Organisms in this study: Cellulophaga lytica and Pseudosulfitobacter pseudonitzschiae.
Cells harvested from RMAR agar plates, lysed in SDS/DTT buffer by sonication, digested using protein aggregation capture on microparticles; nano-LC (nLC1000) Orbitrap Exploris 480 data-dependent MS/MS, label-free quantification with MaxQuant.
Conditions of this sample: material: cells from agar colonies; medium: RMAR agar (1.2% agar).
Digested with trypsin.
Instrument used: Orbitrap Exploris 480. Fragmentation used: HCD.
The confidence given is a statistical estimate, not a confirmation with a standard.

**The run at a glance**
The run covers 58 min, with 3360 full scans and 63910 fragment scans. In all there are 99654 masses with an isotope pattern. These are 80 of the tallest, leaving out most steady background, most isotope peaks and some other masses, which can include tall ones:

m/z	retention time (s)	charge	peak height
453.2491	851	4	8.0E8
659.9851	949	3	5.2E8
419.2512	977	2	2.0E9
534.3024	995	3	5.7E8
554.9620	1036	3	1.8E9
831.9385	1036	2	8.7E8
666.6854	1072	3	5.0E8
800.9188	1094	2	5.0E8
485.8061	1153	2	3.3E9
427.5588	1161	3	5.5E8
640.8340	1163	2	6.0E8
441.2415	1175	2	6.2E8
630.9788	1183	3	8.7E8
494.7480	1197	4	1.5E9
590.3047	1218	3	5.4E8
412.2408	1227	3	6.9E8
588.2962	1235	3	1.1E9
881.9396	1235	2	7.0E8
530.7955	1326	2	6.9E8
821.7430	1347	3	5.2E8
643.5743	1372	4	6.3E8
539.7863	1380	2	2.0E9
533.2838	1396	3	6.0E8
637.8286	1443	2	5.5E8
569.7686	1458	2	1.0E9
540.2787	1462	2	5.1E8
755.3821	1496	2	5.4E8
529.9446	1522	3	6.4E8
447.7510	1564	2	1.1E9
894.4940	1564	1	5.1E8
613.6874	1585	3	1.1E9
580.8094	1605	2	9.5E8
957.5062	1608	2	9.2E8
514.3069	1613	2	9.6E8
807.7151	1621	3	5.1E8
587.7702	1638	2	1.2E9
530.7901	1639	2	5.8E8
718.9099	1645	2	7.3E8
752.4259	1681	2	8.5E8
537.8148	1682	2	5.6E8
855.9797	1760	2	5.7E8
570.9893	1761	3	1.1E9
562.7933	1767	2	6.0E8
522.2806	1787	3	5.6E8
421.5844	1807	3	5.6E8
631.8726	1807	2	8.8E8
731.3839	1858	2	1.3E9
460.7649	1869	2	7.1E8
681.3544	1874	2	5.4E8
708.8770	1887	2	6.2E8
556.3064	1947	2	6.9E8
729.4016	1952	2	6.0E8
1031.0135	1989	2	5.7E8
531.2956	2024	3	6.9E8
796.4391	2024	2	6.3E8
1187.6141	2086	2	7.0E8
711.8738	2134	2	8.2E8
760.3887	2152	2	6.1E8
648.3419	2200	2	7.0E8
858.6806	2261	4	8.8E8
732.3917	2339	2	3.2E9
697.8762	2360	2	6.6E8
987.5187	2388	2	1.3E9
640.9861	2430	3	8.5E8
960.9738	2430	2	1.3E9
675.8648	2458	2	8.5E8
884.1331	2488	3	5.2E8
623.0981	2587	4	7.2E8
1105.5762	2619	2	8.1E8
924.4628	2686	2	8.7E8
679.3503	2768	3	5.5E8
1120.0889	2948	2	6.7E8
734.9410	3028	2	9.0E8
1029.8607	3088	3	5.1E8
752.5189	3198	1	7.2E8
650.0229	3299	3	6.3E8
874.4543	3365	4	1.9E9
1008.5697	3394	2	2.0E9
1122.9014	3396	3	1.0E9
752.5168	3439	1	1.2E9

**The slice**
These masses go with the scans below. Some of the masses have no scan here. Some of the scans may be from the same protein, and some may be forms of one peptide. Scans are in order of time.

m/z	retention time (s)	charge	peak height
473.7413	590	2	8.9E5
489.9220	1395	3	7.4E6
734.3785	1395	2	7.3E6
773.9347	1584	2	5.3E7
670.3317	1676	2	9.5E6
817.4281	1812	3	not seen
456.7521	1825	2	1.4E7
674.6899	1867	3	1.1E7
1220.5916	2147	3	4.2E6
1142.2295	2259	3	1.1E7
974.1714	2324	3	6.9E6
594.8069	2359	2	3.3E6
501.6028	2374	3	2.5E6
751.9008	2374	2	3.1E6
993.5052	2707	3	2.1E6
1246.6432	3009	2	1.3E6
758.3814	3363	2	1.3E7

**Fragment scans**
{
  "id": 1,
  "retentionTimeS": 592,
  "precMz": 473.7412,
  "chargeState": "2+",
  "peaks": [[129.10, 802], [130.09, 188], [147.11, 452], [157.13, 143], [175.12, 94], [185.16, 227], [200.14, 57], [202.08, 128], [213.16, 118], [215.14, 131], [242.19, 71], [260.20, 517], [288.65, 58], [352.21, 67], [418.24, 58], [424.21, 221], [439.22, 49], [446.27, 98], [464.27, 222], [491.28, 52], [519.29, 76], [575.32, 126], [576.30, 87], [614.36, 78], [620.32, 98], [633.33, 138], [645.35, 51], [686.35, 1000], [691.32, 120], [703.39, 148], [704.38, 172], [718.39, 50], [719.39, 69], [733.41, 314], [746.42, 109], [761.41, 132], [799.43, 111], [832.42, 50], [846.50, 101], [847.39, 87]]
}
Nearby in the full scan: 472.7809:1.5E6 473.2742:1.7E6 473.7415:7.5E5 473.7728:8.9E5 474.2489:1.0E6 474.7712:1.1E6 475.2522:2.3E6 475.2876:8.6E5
Best match: VGVDHYTR
Estimated probability: 99%
Alternative assignments: none
Protein: TonB-dependent receptor plug (Celly_2339, F0RGV4)
Fragment assignments: y1 at 175.12, y3 at 439.22, y4 at 576.30, y4++ at 288.65, y5 at 691.32, y7 at 847.39, y7++ at 424.21, a2 at 129.10

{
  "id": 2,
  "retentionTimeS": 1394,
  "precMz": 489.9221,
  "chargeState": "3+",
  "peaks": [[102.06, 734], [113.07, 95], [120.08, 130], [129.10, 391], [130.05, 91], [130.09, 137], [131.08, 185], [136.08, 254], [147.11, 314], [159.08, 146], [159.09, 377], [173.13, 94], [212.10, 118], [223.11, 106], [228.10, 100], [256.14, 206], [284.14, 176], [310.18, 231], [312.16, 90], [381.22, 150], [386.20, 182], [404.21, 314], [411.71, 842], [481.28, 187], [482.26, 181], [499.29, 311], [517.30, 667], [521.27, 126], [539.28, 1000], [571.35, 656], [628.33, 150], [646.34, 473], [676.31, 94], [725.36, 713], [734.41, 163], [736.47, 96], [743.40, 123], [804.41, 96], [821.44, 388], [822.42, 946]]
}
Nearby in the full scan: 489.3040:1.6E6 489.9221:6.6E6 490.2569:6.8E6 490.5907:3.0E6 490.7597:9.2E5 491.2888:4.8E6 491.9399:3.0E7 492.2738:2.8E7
Best match: KSTSIEPWGTAYK
Estimated probability: 99%
Alternative assignments: none
Protein: TonB-dependent receptor plug (Celly_2339, F0RGV4)
Fragment assignments: y1 at 147.11, y2 at 310.18, y3 at 381.22, y4 at 482.26, y5 at 539.28, y6 at 725.36, y7 at 822.42, y7++ at 411.71, b3++ at 159.09, b4 at 404.21, b5 at 517.30, b6 at 646.34, b7 at 743.40, y1-H2O at 129.10, y1-NH3 at 130.09, y5-H2O at 521.27, y7-H2O at 804.41, b4-H2O at 386.20, b5-H2O at 499.29, b6-H2O at 628.33, internal-GT-CO at 131.08, internal-GT at 159.08, internal-PWGTAY at 676.31, E immonium at 102.06, Y immonium at 136.08

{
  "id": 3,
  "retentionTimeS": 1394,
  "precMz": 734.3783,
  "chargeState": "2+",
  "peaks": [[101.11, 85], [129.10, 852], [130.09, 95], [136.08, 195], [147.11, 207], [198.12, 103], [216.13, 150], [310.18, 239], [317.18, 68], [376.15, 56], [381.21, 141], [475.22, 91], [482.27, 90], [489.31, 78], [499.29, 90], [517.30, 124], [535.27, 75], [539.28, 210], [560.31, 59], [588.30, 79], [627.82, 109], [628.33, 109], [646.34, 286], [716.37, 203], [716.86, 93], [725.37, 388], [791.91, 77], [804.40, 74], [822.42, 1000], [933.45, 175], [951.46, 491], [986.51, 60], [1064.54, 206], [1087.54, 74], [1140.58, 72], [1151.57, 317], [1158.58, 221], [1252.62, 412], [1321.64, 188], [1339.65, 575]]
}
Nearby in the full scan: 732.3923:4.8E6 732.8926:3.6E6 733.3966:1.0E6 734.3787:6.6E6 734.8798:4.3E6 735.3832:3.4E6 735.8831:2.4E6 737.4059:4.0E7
The same neutral mass as scan 2, in a different charge state and at about the same time. Shared peaks include that scan's b5, b6, y1, y2, y3, y4, y5 and y7.
Best match: KSTSIEPWGTAYK
Estimated probability: 99%
Alternative assignments: none
Protein: TonB-dependent receptor plug (Celly_2339, F0RGV4)
Fragment assignments: y1 at 147.11, y2 at 310.18, y3 at 381.21, y4 at 482.27, y5 at 539.28, y7 at 822.42, y8 at 951.46, y9 at 1064.54, y10 at 1151.57, y11 at 1252.62, y12 at 1339.65, b2 at 216.13, b3 at 317.18, b5 at 517.30, b6 at 646.34, b10 at 1087.54, b11 at 1158.58, b12 at 1321.64, y1-H2O at 129.10, y1-NH3 at 130.09, y7-H2O at 804.40, y8-H2O at 933.45, b2-H2O at 198.12, b5-H2O at 499.29, b6-H2O at 628.33, b10-H2O++ at 535.27, b11-H2O at 1140.58, a1 at 101.11, a5 at 489.31, Y immonium at 136.08

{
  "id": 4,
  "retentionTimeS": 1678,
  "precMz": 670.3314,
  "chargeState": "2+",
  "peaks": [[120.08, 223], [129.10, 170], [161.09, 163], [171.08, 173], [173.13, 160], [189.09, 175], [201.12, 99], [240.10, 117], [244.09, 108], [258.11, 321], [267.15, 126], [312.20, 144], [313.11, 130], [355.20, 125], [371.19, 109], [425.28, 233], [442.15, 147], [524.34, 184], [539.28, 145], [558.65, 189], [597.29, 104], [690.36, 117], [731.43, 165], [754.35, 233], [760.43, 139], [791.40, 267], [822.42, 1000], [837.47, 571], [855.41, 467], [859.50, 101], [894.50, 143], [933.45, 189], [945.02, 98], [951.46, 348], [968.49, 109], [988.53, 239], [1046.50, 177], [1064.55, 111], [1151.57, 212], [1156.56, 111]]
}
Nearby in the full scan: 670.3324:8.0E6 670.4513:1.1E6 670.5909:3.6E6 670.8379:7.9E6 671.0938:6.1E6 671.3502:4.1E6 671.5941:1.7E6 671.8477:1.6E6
Against scan 3, this peptide measures about 128.09 Da lighter. The peaks in common include scan 3's y5, y7, y8, y9 and y10. Shifted by that mass: scan 3's b3 to 189.09 (b2 here).
Best match: STSIEPWGTAYK
Estimated probability: 90%
Alternative assignments: none
Protein: TonB-dependent receptor plug (Celly_2339, F0RGV4)
Fragment assignments: y5 at 539.28, y7 at 822.42, y8 at 951.46, y9 at 1064.55, y10 at 1151.57, b2 at 189.09, y1-H2O at 129.10, y8-H2O at 933.45, b2-H2O at 171.08, b3-H2O at 258.11, b4-H2O at 371.19, b6-H2O at 597.29, a2 at 161.09
Further peaks fit a co-eluting peptide: LASTITGVEM(ox)FR (2+), giving y6 at 754.35, y7 at 855.41, y8 at 968.49, y10 at 1156.56

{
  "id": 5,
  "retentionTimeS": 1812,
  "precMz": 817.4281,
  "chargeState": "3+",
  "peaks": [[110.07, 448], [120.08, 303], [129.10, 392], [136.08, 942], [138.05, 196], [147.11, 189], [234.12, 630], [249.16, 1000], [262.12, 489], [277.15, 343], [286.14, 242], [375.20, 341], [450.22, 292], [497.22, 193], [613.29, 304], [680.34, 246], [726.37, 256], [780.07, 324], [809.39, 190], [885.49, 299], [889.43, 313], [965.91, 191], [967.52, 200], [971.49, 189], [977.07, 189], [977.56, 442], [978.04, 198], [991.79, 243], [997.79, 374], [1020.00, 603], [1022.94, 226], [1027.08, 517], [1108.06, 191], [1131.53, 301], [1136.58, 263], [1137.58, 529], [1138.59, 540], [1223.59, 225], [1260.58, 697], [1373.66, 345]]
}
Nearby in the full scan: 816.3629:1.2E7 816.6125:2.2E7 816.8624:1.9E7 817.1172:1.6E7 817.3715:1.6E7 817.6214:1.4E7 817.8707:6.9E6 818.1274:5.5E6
Best match: not identified

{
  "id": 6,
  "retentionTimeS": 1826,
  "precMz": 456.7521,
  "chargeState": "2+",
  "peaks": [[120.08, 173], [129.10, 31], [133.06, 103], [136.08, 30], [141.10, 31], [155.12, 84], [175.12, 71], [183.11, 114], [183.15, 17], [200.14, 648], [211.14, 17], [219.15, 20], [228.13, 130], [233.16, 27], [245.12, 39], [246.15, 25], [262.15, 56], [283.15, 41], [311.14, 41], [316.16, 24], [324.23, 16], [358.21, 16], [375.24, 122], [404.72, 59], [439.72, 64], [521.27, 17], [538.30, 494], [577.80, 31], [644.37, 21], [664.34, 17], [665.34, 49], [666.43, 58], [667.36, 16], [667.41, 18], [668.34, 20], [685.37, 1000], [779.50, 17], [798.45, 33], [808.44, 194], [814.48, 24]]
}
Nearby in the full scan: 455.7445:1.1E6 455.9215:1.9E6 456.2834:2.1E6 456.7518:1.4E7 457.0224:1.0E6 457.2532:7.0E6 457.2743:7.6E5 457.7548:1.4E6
Best match: NLFYISR
Estimated probability: 99%
Alternative assignments: none
Protein: TonB-dependent receptor plug (Celly_2339, F0RGV4)
Fragment assignments: y1 at 175.12, y2 at 262.15, y4 at 538.30, y5 at 685.37, y6 at 798.45, b2 at 228.13, y2-NH3 at 245.12, y3-NH3 at 358.21, y4-NH3 at 521.27, y5-NH3 at 668.34, a2 at 200.14, internal-FY-CO at 283.15, internal-FY at 311.14, F immonium at 120.08, Y immonium at 136.08

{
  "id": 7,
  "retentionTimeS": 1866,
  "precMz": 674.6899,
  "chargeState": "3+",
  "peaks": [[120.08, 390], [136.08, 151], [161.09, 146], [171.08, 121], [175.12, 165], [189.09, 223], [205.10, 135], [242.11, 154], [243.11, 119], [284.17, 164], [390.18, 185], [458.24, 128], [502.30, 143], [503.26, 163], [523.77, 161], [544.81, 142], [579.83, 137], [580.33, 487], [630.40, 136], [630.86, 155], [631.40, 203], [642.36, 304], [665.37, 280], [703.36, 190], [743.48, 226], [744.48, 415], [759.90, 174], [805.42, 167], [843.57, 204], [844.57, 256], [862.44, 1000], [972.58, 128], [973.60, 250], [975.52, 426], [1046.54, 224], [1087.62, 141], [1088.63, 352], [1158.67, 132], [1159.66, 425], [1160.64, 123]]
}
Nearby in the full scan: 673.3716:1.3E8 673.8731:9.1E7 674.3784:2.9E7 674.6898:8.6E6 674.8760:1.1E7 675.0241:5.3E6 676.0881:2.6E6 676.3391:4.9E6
Best match: FGGQLLSGTNALGYSTGLHK selected as M+1
Estimated probability: 90%
Alternative assignments: none
Protein: TonB-dependent receptor plug (Celly_2339, F0RGV4)
Fragment assignments: y2 at 284.17, y6 at 642.36, y7 at 805.42, y8 at 862.44, y9 at 975.52, y14++ at 703.36, y15++ at 759.90, b2 at 205.10, b4 at 390.18, b5 at 503.26, b11 at 1046.54, F immonium at 120.08, Y immonium at 136.08

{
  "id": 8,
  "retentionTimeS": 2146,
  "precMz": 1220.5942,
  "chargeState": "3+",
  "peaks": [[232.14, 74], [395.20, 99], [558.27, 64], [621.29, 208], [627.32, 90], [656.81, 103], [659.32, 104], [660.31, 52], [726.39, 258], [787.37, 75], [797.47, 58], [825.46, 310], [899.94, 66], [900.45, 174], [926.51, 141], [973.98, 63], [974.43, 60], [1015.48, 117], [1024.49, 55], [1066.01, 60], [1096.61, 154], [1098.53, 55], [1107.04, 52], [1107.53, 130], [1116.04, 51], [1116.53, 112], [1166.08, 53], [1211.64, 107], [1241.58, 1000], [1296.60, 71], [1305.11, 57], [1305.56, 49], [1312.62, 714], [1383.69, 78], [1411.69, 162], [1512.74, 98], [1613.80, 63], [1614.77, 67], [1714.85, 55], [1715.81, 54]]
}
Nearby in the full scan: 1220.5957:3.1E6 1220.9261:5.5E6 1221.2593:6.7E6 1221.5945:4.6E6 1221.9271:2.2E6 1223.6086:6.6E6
Best match: GRENGLVVTGIDGDTGQEFTTTVAPEDLQTYYGR
Estimated probability: 99%
Alternative assignments: none
Protein: TonB-dependent receptor plug (Celly_2339, F0RGV4)
Fragment assignments: y2 at 232.14, y3 at 395.20, y4 at 558.27, y5 at 659.32, y6 at 787.37, y8 at 1015.48, y10 at 1241.58, y10++ at 621.29, y11 at 1312.62, y11++ at 656.81, y12 at 1411.69, y13 at 1512.74, b6 at 627.32, b7 at 726.39, b8 at 825.46, b9 at 926.51, b11 at 1096.61, b12 at 1211.64, b14 at 1383.69, b18++ at 899.94, b21-NH3++ at 1066.01, b22-H2O++ at 1116.04, b22-NH3++ at 1116.53, a8 at 797.47

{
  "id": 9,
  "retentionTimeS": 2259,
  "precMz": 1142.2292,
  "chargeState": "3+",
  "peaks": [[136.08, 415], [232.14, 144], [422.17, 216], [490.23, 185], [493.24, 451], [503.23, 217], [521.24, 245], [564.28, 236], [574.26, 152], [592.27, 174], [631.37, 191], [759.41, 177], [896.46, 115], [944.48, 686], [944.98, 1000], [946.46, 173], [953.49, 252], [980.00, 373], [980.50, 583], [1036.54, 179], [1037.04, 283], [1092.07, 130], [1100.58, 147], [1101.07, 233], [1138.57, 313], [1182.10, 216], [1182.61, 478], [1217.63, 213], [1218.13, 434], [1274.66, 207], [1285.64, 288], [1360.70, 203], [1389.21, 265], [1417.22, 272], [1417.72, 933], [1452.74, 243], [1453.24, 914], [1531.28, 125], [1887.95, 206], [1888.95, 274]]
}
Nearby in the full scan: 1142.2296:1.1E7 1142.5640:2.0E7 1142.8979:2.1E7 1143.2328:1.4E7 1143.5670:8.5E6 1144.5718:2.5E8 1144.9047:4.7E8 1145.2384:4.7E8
Best match: GGYSGVAGGGDIAYQLAPTYQIFGQGHQGQTLGR
Estimated probability: 90%
Alternative assignments: none
Protein: TonB-dependent receptor plug (Celly_2339, F0RGV4)
Fragment assignments: y2 at 232.14, y7 at 759.41, y8 at 896.46, y9 at 953.49, y11 at 1138.57, y12 at 1285.64, y17 at 1887.95, y17++ at 944.48, y18++ at 980.00, y19++ at 1036.54, y20++ at 1100.58, y21++ at 1182.10, y22++ at 1217.63, y27++ at 1417.22, y28++ at 1452.74, b5 at 422.17, b6 at 521.24, b7 at 592.27, y20-NH3++ at 1092.07, b6-H2O at 503.23, a6 at 493.24, a7 at 564.28, internal-PTYQ at 490.23, Y immonium at 136.08, y17++ isotope at 944.98, y18++ isotope at 980.50, y19++ isotope at 1037.04, y20++ isotope at 1101.07, y21++ isotope at 1182.61, y22++ isotope at 1218.13, y17 isotope at 1888.95

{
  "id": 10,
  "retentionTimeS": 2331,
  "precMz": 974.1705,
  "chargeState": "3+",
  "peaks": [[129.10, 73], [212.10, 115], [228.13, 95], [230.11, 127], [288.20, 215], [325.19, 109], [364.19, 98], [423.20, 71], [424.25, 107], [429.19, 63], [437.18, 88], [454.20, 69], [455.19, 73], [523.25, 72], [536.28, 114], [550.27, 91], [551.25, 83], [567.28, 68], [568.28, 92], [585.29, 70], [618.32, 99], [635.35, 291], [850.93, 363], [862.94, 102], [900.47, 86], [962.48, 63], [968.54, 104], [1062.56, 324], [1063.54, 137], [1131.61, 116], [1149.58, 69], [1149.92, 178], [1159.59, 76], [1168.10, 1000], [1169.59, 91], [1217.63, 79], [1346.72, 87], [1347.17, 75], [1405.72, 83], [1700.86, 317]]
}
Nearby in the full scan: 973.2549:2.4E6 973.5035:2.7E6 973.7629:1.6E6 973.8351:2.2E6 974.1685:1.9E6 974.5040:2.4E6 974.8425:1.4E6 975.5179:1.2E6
Best match: INGNSVPNPNLVPWEKDETEIGLDLR selected as M+1
Estimated probability: 90%
Alternative assignments: none
Protein: TonB-dependent receptor plug (Celly_2339, F0RGV4)
Fragment assignments: y2 at 288.20, y14 at 1700.86, y14++ at 850.93, y15++ at 900.47, y18++ at 1062.56, y20++ at 1168.10, y21++ at 1217.63, b2 at 228.13, b6 at 585.29, y20-NH3++ at 1159.59, b6-H2O at 567.28, b6-NH3 at 568.28, internal-PN at 212.10, internal-PNL at 325.19, internal-PNPN at 423.20, internal-PNLV at 424.25, internal-PNPNL at 536.28, internal-PNPNLV at 635.35

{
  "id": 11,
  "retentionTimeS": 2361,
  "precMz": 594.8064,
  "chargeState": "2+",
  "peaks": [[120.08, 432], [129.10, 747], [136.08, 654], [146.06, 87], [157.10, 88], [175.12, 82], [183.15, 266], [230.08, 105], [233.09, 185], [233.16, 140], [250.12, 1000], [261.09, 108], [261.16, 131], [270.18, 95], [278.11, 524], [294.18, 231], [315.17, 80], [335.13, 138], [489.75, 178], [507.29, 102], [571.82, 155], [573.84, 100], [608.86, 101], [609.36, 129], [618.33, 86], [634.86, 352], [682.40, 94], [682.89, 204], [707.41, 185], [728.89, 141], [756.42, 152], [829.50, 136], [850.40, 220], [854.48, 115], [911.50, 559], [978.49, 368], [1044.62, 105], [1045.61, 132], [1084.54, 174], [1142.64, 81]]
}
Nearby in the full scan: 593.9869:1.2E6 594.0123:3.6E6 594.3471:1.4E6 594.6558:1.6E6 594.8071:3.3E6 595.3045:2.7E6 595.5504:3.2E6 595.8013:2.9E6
Best match: NYGFSLNVKF
Estimated probability: 99%
Alternative assignments: none
Protein: TonB-dependent receptor plug (Celly_2339, F0RGV4)
Fragment assignments: y2 at 294.18, y4 at 507.29, y6 at 707.41, y7 at 854.48, y8 at 911.50, b2 at 278.11, b3 at 335.13, b2-NH3 at 261.09, a2 at 250.12, internal-SLN at 315.17, F immonium at 120.08, Y immonium at 136.08

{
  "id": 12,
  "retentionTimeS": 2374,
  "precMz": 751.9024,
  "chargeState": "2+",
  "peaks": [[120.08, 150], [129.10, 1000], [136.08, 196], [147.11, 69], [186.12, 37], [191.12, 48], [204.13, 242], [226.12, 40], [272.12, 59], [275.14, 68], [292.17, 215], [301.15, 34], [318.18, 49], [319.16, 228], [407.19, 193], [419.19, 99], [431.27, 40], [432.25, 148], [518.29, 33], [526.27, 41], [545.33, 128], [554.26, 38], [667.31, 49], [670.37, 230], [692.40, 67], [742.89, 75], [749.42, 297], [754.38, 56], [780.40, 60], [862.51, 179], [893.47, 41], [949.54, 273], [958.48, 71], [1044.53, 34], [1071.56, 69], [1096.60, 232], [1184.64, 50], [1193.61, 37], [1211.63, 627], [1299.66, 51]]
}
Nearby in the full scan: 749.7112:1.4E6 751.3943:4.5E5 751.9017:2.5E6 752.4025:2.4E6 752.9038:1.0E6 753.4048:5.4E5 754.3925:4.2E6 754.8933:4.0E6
Best match: YKDFSLGFLIDGK
Estimated probability: 99%
Alternative assignments: none
Protein: TonB-dependent receptor plug (Celly_2339, F0RGV4)
Fragment assignments: y1 at 147.11, y2 at 204.13, y3 at 319.16, y4 at 432.25, y5 at 545.33, y6 at 692.40, y7 at 749.42, y8 at 862.51, y9 at 949.54, y10 at 1096.60, y11 at 1211.63, y12++ at 670.37, b2 at 292.17, b3 at 407.19, b4 at 554.26, b6 at 754.38, b8 at 958.48, b9 at 1071.56, b10 at 1184.64, b11 at 1299.66, y1-H2O at 129.10, y2-H2O at 186.12, y3-H2O at 301.15, y11-H2O at 1193.61, b2-NH3 at 275.14, a4 at 526.27, p-H2O++ at 742.89, internal-LGF at 318.18, internal-LGFL at 431.27, F immonium at 120.08, Y immonium at 136.08

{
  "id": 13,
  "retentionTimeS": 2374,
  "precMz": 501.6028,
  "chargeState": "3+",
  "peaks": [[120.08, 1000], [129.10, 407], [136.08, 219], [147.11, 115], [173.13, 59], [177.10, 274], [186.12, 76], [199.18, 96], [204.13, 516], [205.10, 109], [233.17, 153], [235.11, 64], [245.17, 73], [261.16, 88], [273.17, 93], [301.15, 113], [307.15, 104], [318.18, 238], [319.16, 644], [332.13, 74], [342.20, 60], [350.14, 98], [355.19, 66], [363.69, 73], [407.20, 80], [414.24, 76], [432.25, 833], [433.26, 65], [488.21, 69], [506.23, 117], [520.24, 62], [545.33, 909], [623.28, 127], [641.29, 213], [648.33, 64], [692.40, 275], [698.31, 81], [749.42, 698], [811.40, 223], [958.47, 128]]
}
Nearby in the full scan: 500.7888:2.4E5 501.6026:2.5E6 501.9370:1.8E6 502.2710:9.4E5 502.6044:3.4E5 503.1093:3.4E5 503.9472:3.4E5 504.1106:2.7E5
The same neutral mass as scan 12, at another charge and at about the same time. Shared peaks include that scan's b8, y1, y2, y3, y4, y5, y6 and y7.
Best match: YKDFSLGFLIDGK
Estimated probability: 99%
Alternative assignments: none
Protein: TonB-dependent receptor plug (Celly_2339, F0RGV4)
Fragment assignments: y1 at 147.11, y2 at 204.13, y3 at 319.16, y4 at 432.25, y5 at 545.33, y5++ at 273.17, y6 at 692.40, y7 at 749.42, b3 at 407.20, b5 at 641.29, b7 at 811.40, b8 at 958.47, y1-H2O at 129.10, y2-H2O at 186.12, y3-H2O at 301.15, y4-H2O at 414.24, b5-H2O at 623.28, internal-GF-CO at 177.10, internal-GF at 205.10, internal-FL-CO at 233.17, internal-FS at 235.11, internal-FL at 261.16, internal-LGF at 318.18, internal-DFS-H2O at 332.13, internal-LID at 342.20, internal-DFS at 350.14, F immonium at 120.08, Y immonium at 136.08

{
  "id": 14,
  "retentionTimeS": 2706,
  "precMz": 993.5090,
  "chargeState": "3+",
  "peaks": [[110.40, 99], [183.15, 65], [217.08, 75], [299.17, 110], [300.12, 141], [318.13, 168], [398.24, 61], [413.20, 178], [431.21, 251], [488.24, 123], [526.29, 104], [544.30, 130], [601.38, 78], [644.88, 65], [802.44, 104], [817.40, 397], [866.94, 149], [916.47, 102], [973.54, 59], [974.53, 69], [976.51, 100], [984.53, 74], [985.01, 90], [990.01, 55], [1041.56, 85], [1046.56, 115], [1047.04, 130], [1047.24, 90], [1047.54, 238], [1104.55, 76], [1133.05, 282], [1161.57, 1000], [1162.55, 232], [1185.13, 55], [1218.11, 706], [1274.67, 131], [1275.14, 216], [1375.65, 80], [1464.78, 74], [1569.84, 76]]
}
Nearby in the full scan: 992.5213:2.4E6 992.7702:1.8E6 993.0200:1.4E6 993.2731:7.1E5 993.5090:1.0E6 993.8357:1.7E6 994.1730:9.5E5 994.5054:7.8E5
Best match: SETLILGGDNFVVPGFEDISNLRDQSR
Estimated probability: 90%
Alternative assignments: none
Protein: TonB-dependent receptor plug (Celly_2339, F0RGV4)
Fragment assignments: y14++ at 817.40, y15++ at 866.94, y16++ at 916.47, y17++ at 990.01, y18++ at 1047.04, y19++ at 1104.55, y20++ at 1133.05, y21++ at 1161.57, y22++ at 1218.11, y23++ at 1274.67, b2 at 217.08, b3 at 318.13, b4 at 431.21, b5 at 544.30, b3-H2O at 300.12, b4-H2O at 413.20, b5-H2O at 526.29, y18++ isotope at 1047.54

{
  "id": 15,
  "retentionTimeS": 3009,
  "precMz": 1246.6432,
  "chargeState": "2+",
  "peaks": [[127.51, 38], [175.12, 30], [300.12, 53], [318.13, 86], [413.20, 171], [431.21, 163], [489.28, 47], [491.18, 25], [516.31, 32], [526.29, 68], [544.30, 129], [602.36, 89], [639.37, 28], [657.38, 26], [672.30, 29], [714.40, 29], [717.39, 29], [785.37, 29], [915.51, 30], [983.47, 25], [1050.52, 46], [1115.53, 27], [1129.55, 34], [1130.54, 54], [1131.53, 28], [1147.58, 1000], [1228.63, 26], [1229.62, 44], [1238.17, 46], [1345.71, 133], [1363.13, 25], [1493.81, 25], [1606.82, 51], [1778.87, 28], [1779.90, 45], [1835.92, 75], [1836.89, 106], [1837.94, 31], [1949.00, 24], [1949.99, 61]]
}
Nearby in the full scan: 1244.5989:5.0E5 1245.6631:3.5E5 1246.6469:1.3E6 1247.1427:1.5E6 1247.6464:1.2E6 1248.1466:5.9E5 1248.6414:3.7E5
Against scan 14, the neutral mass is about 486.23 Da lighter. Recurring here: that scan's b3, b4 and b5.
Best match: SETLILGGDNFVVPGFEDISNLR
Estimated probability: 99%
Alternative assignments: none
Protein: TonB-dependent receptor plug (Celly_2339, F0RGV4)
Fragment assignments: y1 at 175.12, y4 at 489.28, y5 at 602.36, y6 at 717.39, y9 at 1050.52, y14 at 1606.82, y16 at 1778.87, y17 at 1835.92, y18 at 1949.00, b3 at 318.13, b4 at 431.21, b5 at 544.30, b6 at 657.38, b7 at 714.40, b11 at 1147.58, b13 at 1345.71, b3-H2O at 300.12, b4-H2O at 413.20, b5-H2O at 526.29, b6-H2O at 639.37, b10-NH3 at 983.47, b11-H2O at 1129.55, b11-NH3 at 1130.54, b12-H2O at 1228.63, b12-NH3 at 1229.62

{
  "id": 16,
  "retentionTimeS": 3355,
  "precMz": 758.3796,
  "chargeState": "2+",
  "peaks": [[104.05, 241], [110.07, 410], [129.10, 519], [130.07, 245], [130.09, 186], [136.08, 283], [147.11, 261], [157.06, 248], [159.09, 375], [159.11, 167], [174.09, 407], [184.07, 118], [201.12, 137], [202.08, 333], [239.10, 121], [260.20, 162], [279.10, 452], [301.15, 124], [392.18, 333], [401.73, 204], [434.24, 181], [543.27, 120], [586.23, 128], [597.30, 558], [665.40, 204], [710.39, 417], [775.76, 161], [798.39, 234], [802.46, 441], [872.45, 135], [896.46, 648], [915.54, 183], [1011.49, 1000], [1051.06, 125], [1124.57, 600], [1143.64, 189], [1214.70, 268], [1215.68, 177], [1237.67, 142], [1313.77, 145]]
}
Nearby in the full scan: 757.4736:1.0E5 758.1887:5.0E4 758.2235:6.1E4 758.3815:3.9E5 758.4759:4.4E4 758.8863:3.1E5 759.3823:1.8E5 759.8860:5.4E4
Best match: YDILDWLYASTR
Estimated probability: 99%
Alternative assignments: none
Protein: TonB-dependent receptor plug (Celly_2339, F0RGV4)
Fragment assignments: y4 at 434.24, y5 at 597.30, y6 at 710.39, y7 at 896.46, y8 at 1011.49, y9 at 1124.57, y10 at 1237.67, b2 at 279.10, b3 at 392.18, Y immonium at 136.08, W immonium at 159.09

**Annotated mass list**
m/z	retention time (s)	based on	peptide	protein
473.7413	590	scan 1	VGVDHYTR	TonB-dependent receptor plug (F0RGV4)
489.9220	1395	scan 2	KSTSIEPWGTAYK	TonB-dependent receptor plug (F0RGV4)
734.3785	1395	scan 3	KSTSIEPWGTAYK	TonB-dependent receptor plug (F0RGV4)
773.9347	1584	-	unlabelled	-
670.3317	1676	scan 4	STSIEPWGTAYK	TonB-dependent receptor plug (F0RGV4)
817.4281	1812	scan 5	unlabelled	-
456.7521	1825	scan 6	NLFYISR	TonB-dependent receptor plug (F0RGV4)
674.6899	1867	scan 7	FGGQLLSGTNALGYSTGLHK selected as M+1	TonB-dependent receptor plug (F0RGV4)
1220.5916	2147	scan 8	GRENGLVVTGIDGDTGQEFTTTVAPEDLQTYYGR	TonB-dependent receptor plug (F0RGV4)
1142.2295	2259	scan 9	GGYSGVAGGGDIAYQLAPTYQIFGQGHQGQTLGR	TonB-dependent receptor plug (F0RGV4)
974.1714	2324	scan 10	INGNSVPNPNLVPWEKDETEIGLDLR selected as M+1	TonB-dependent receptor plug (F0RGV4)
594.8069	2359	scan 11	NYGFSLNVKF	TonB-dependent receptor plug (F0RGV4)
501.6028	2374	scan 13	YKDFSLGFLIDGK	TonB-dependent receptor plug (F0RGV4)
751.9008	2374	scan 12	YKDFSLGFLIDGK	TonB-dependent receptor plug (F0RGV4)
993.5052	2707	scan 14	SETLILGGDNFVVPGFEDISNLRDQSR	TonB-dependent receptor plug (F0RGV4)
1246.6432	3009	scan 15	SETLILGGDNFVVPGFEDISNLR	TonB-dependent receptor plug (F0RGV4)
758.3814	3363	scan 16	YDILDWLYASTR	TonB-dependent receptor plug (F0RGV4)

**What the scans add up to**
- Scans 1, 2, 3, 4, 6, 7, 8, 9, 10, 11, 12, 13, 14, 15 and 16: 13 peptides of TonB-dependent receptor plug (Celly_2339, F0RGV4). These scans cover residues 475-507, 553-579, 656-715, 874-906, 911-944, 991-997 and 1026-1035 of its 1035 residues.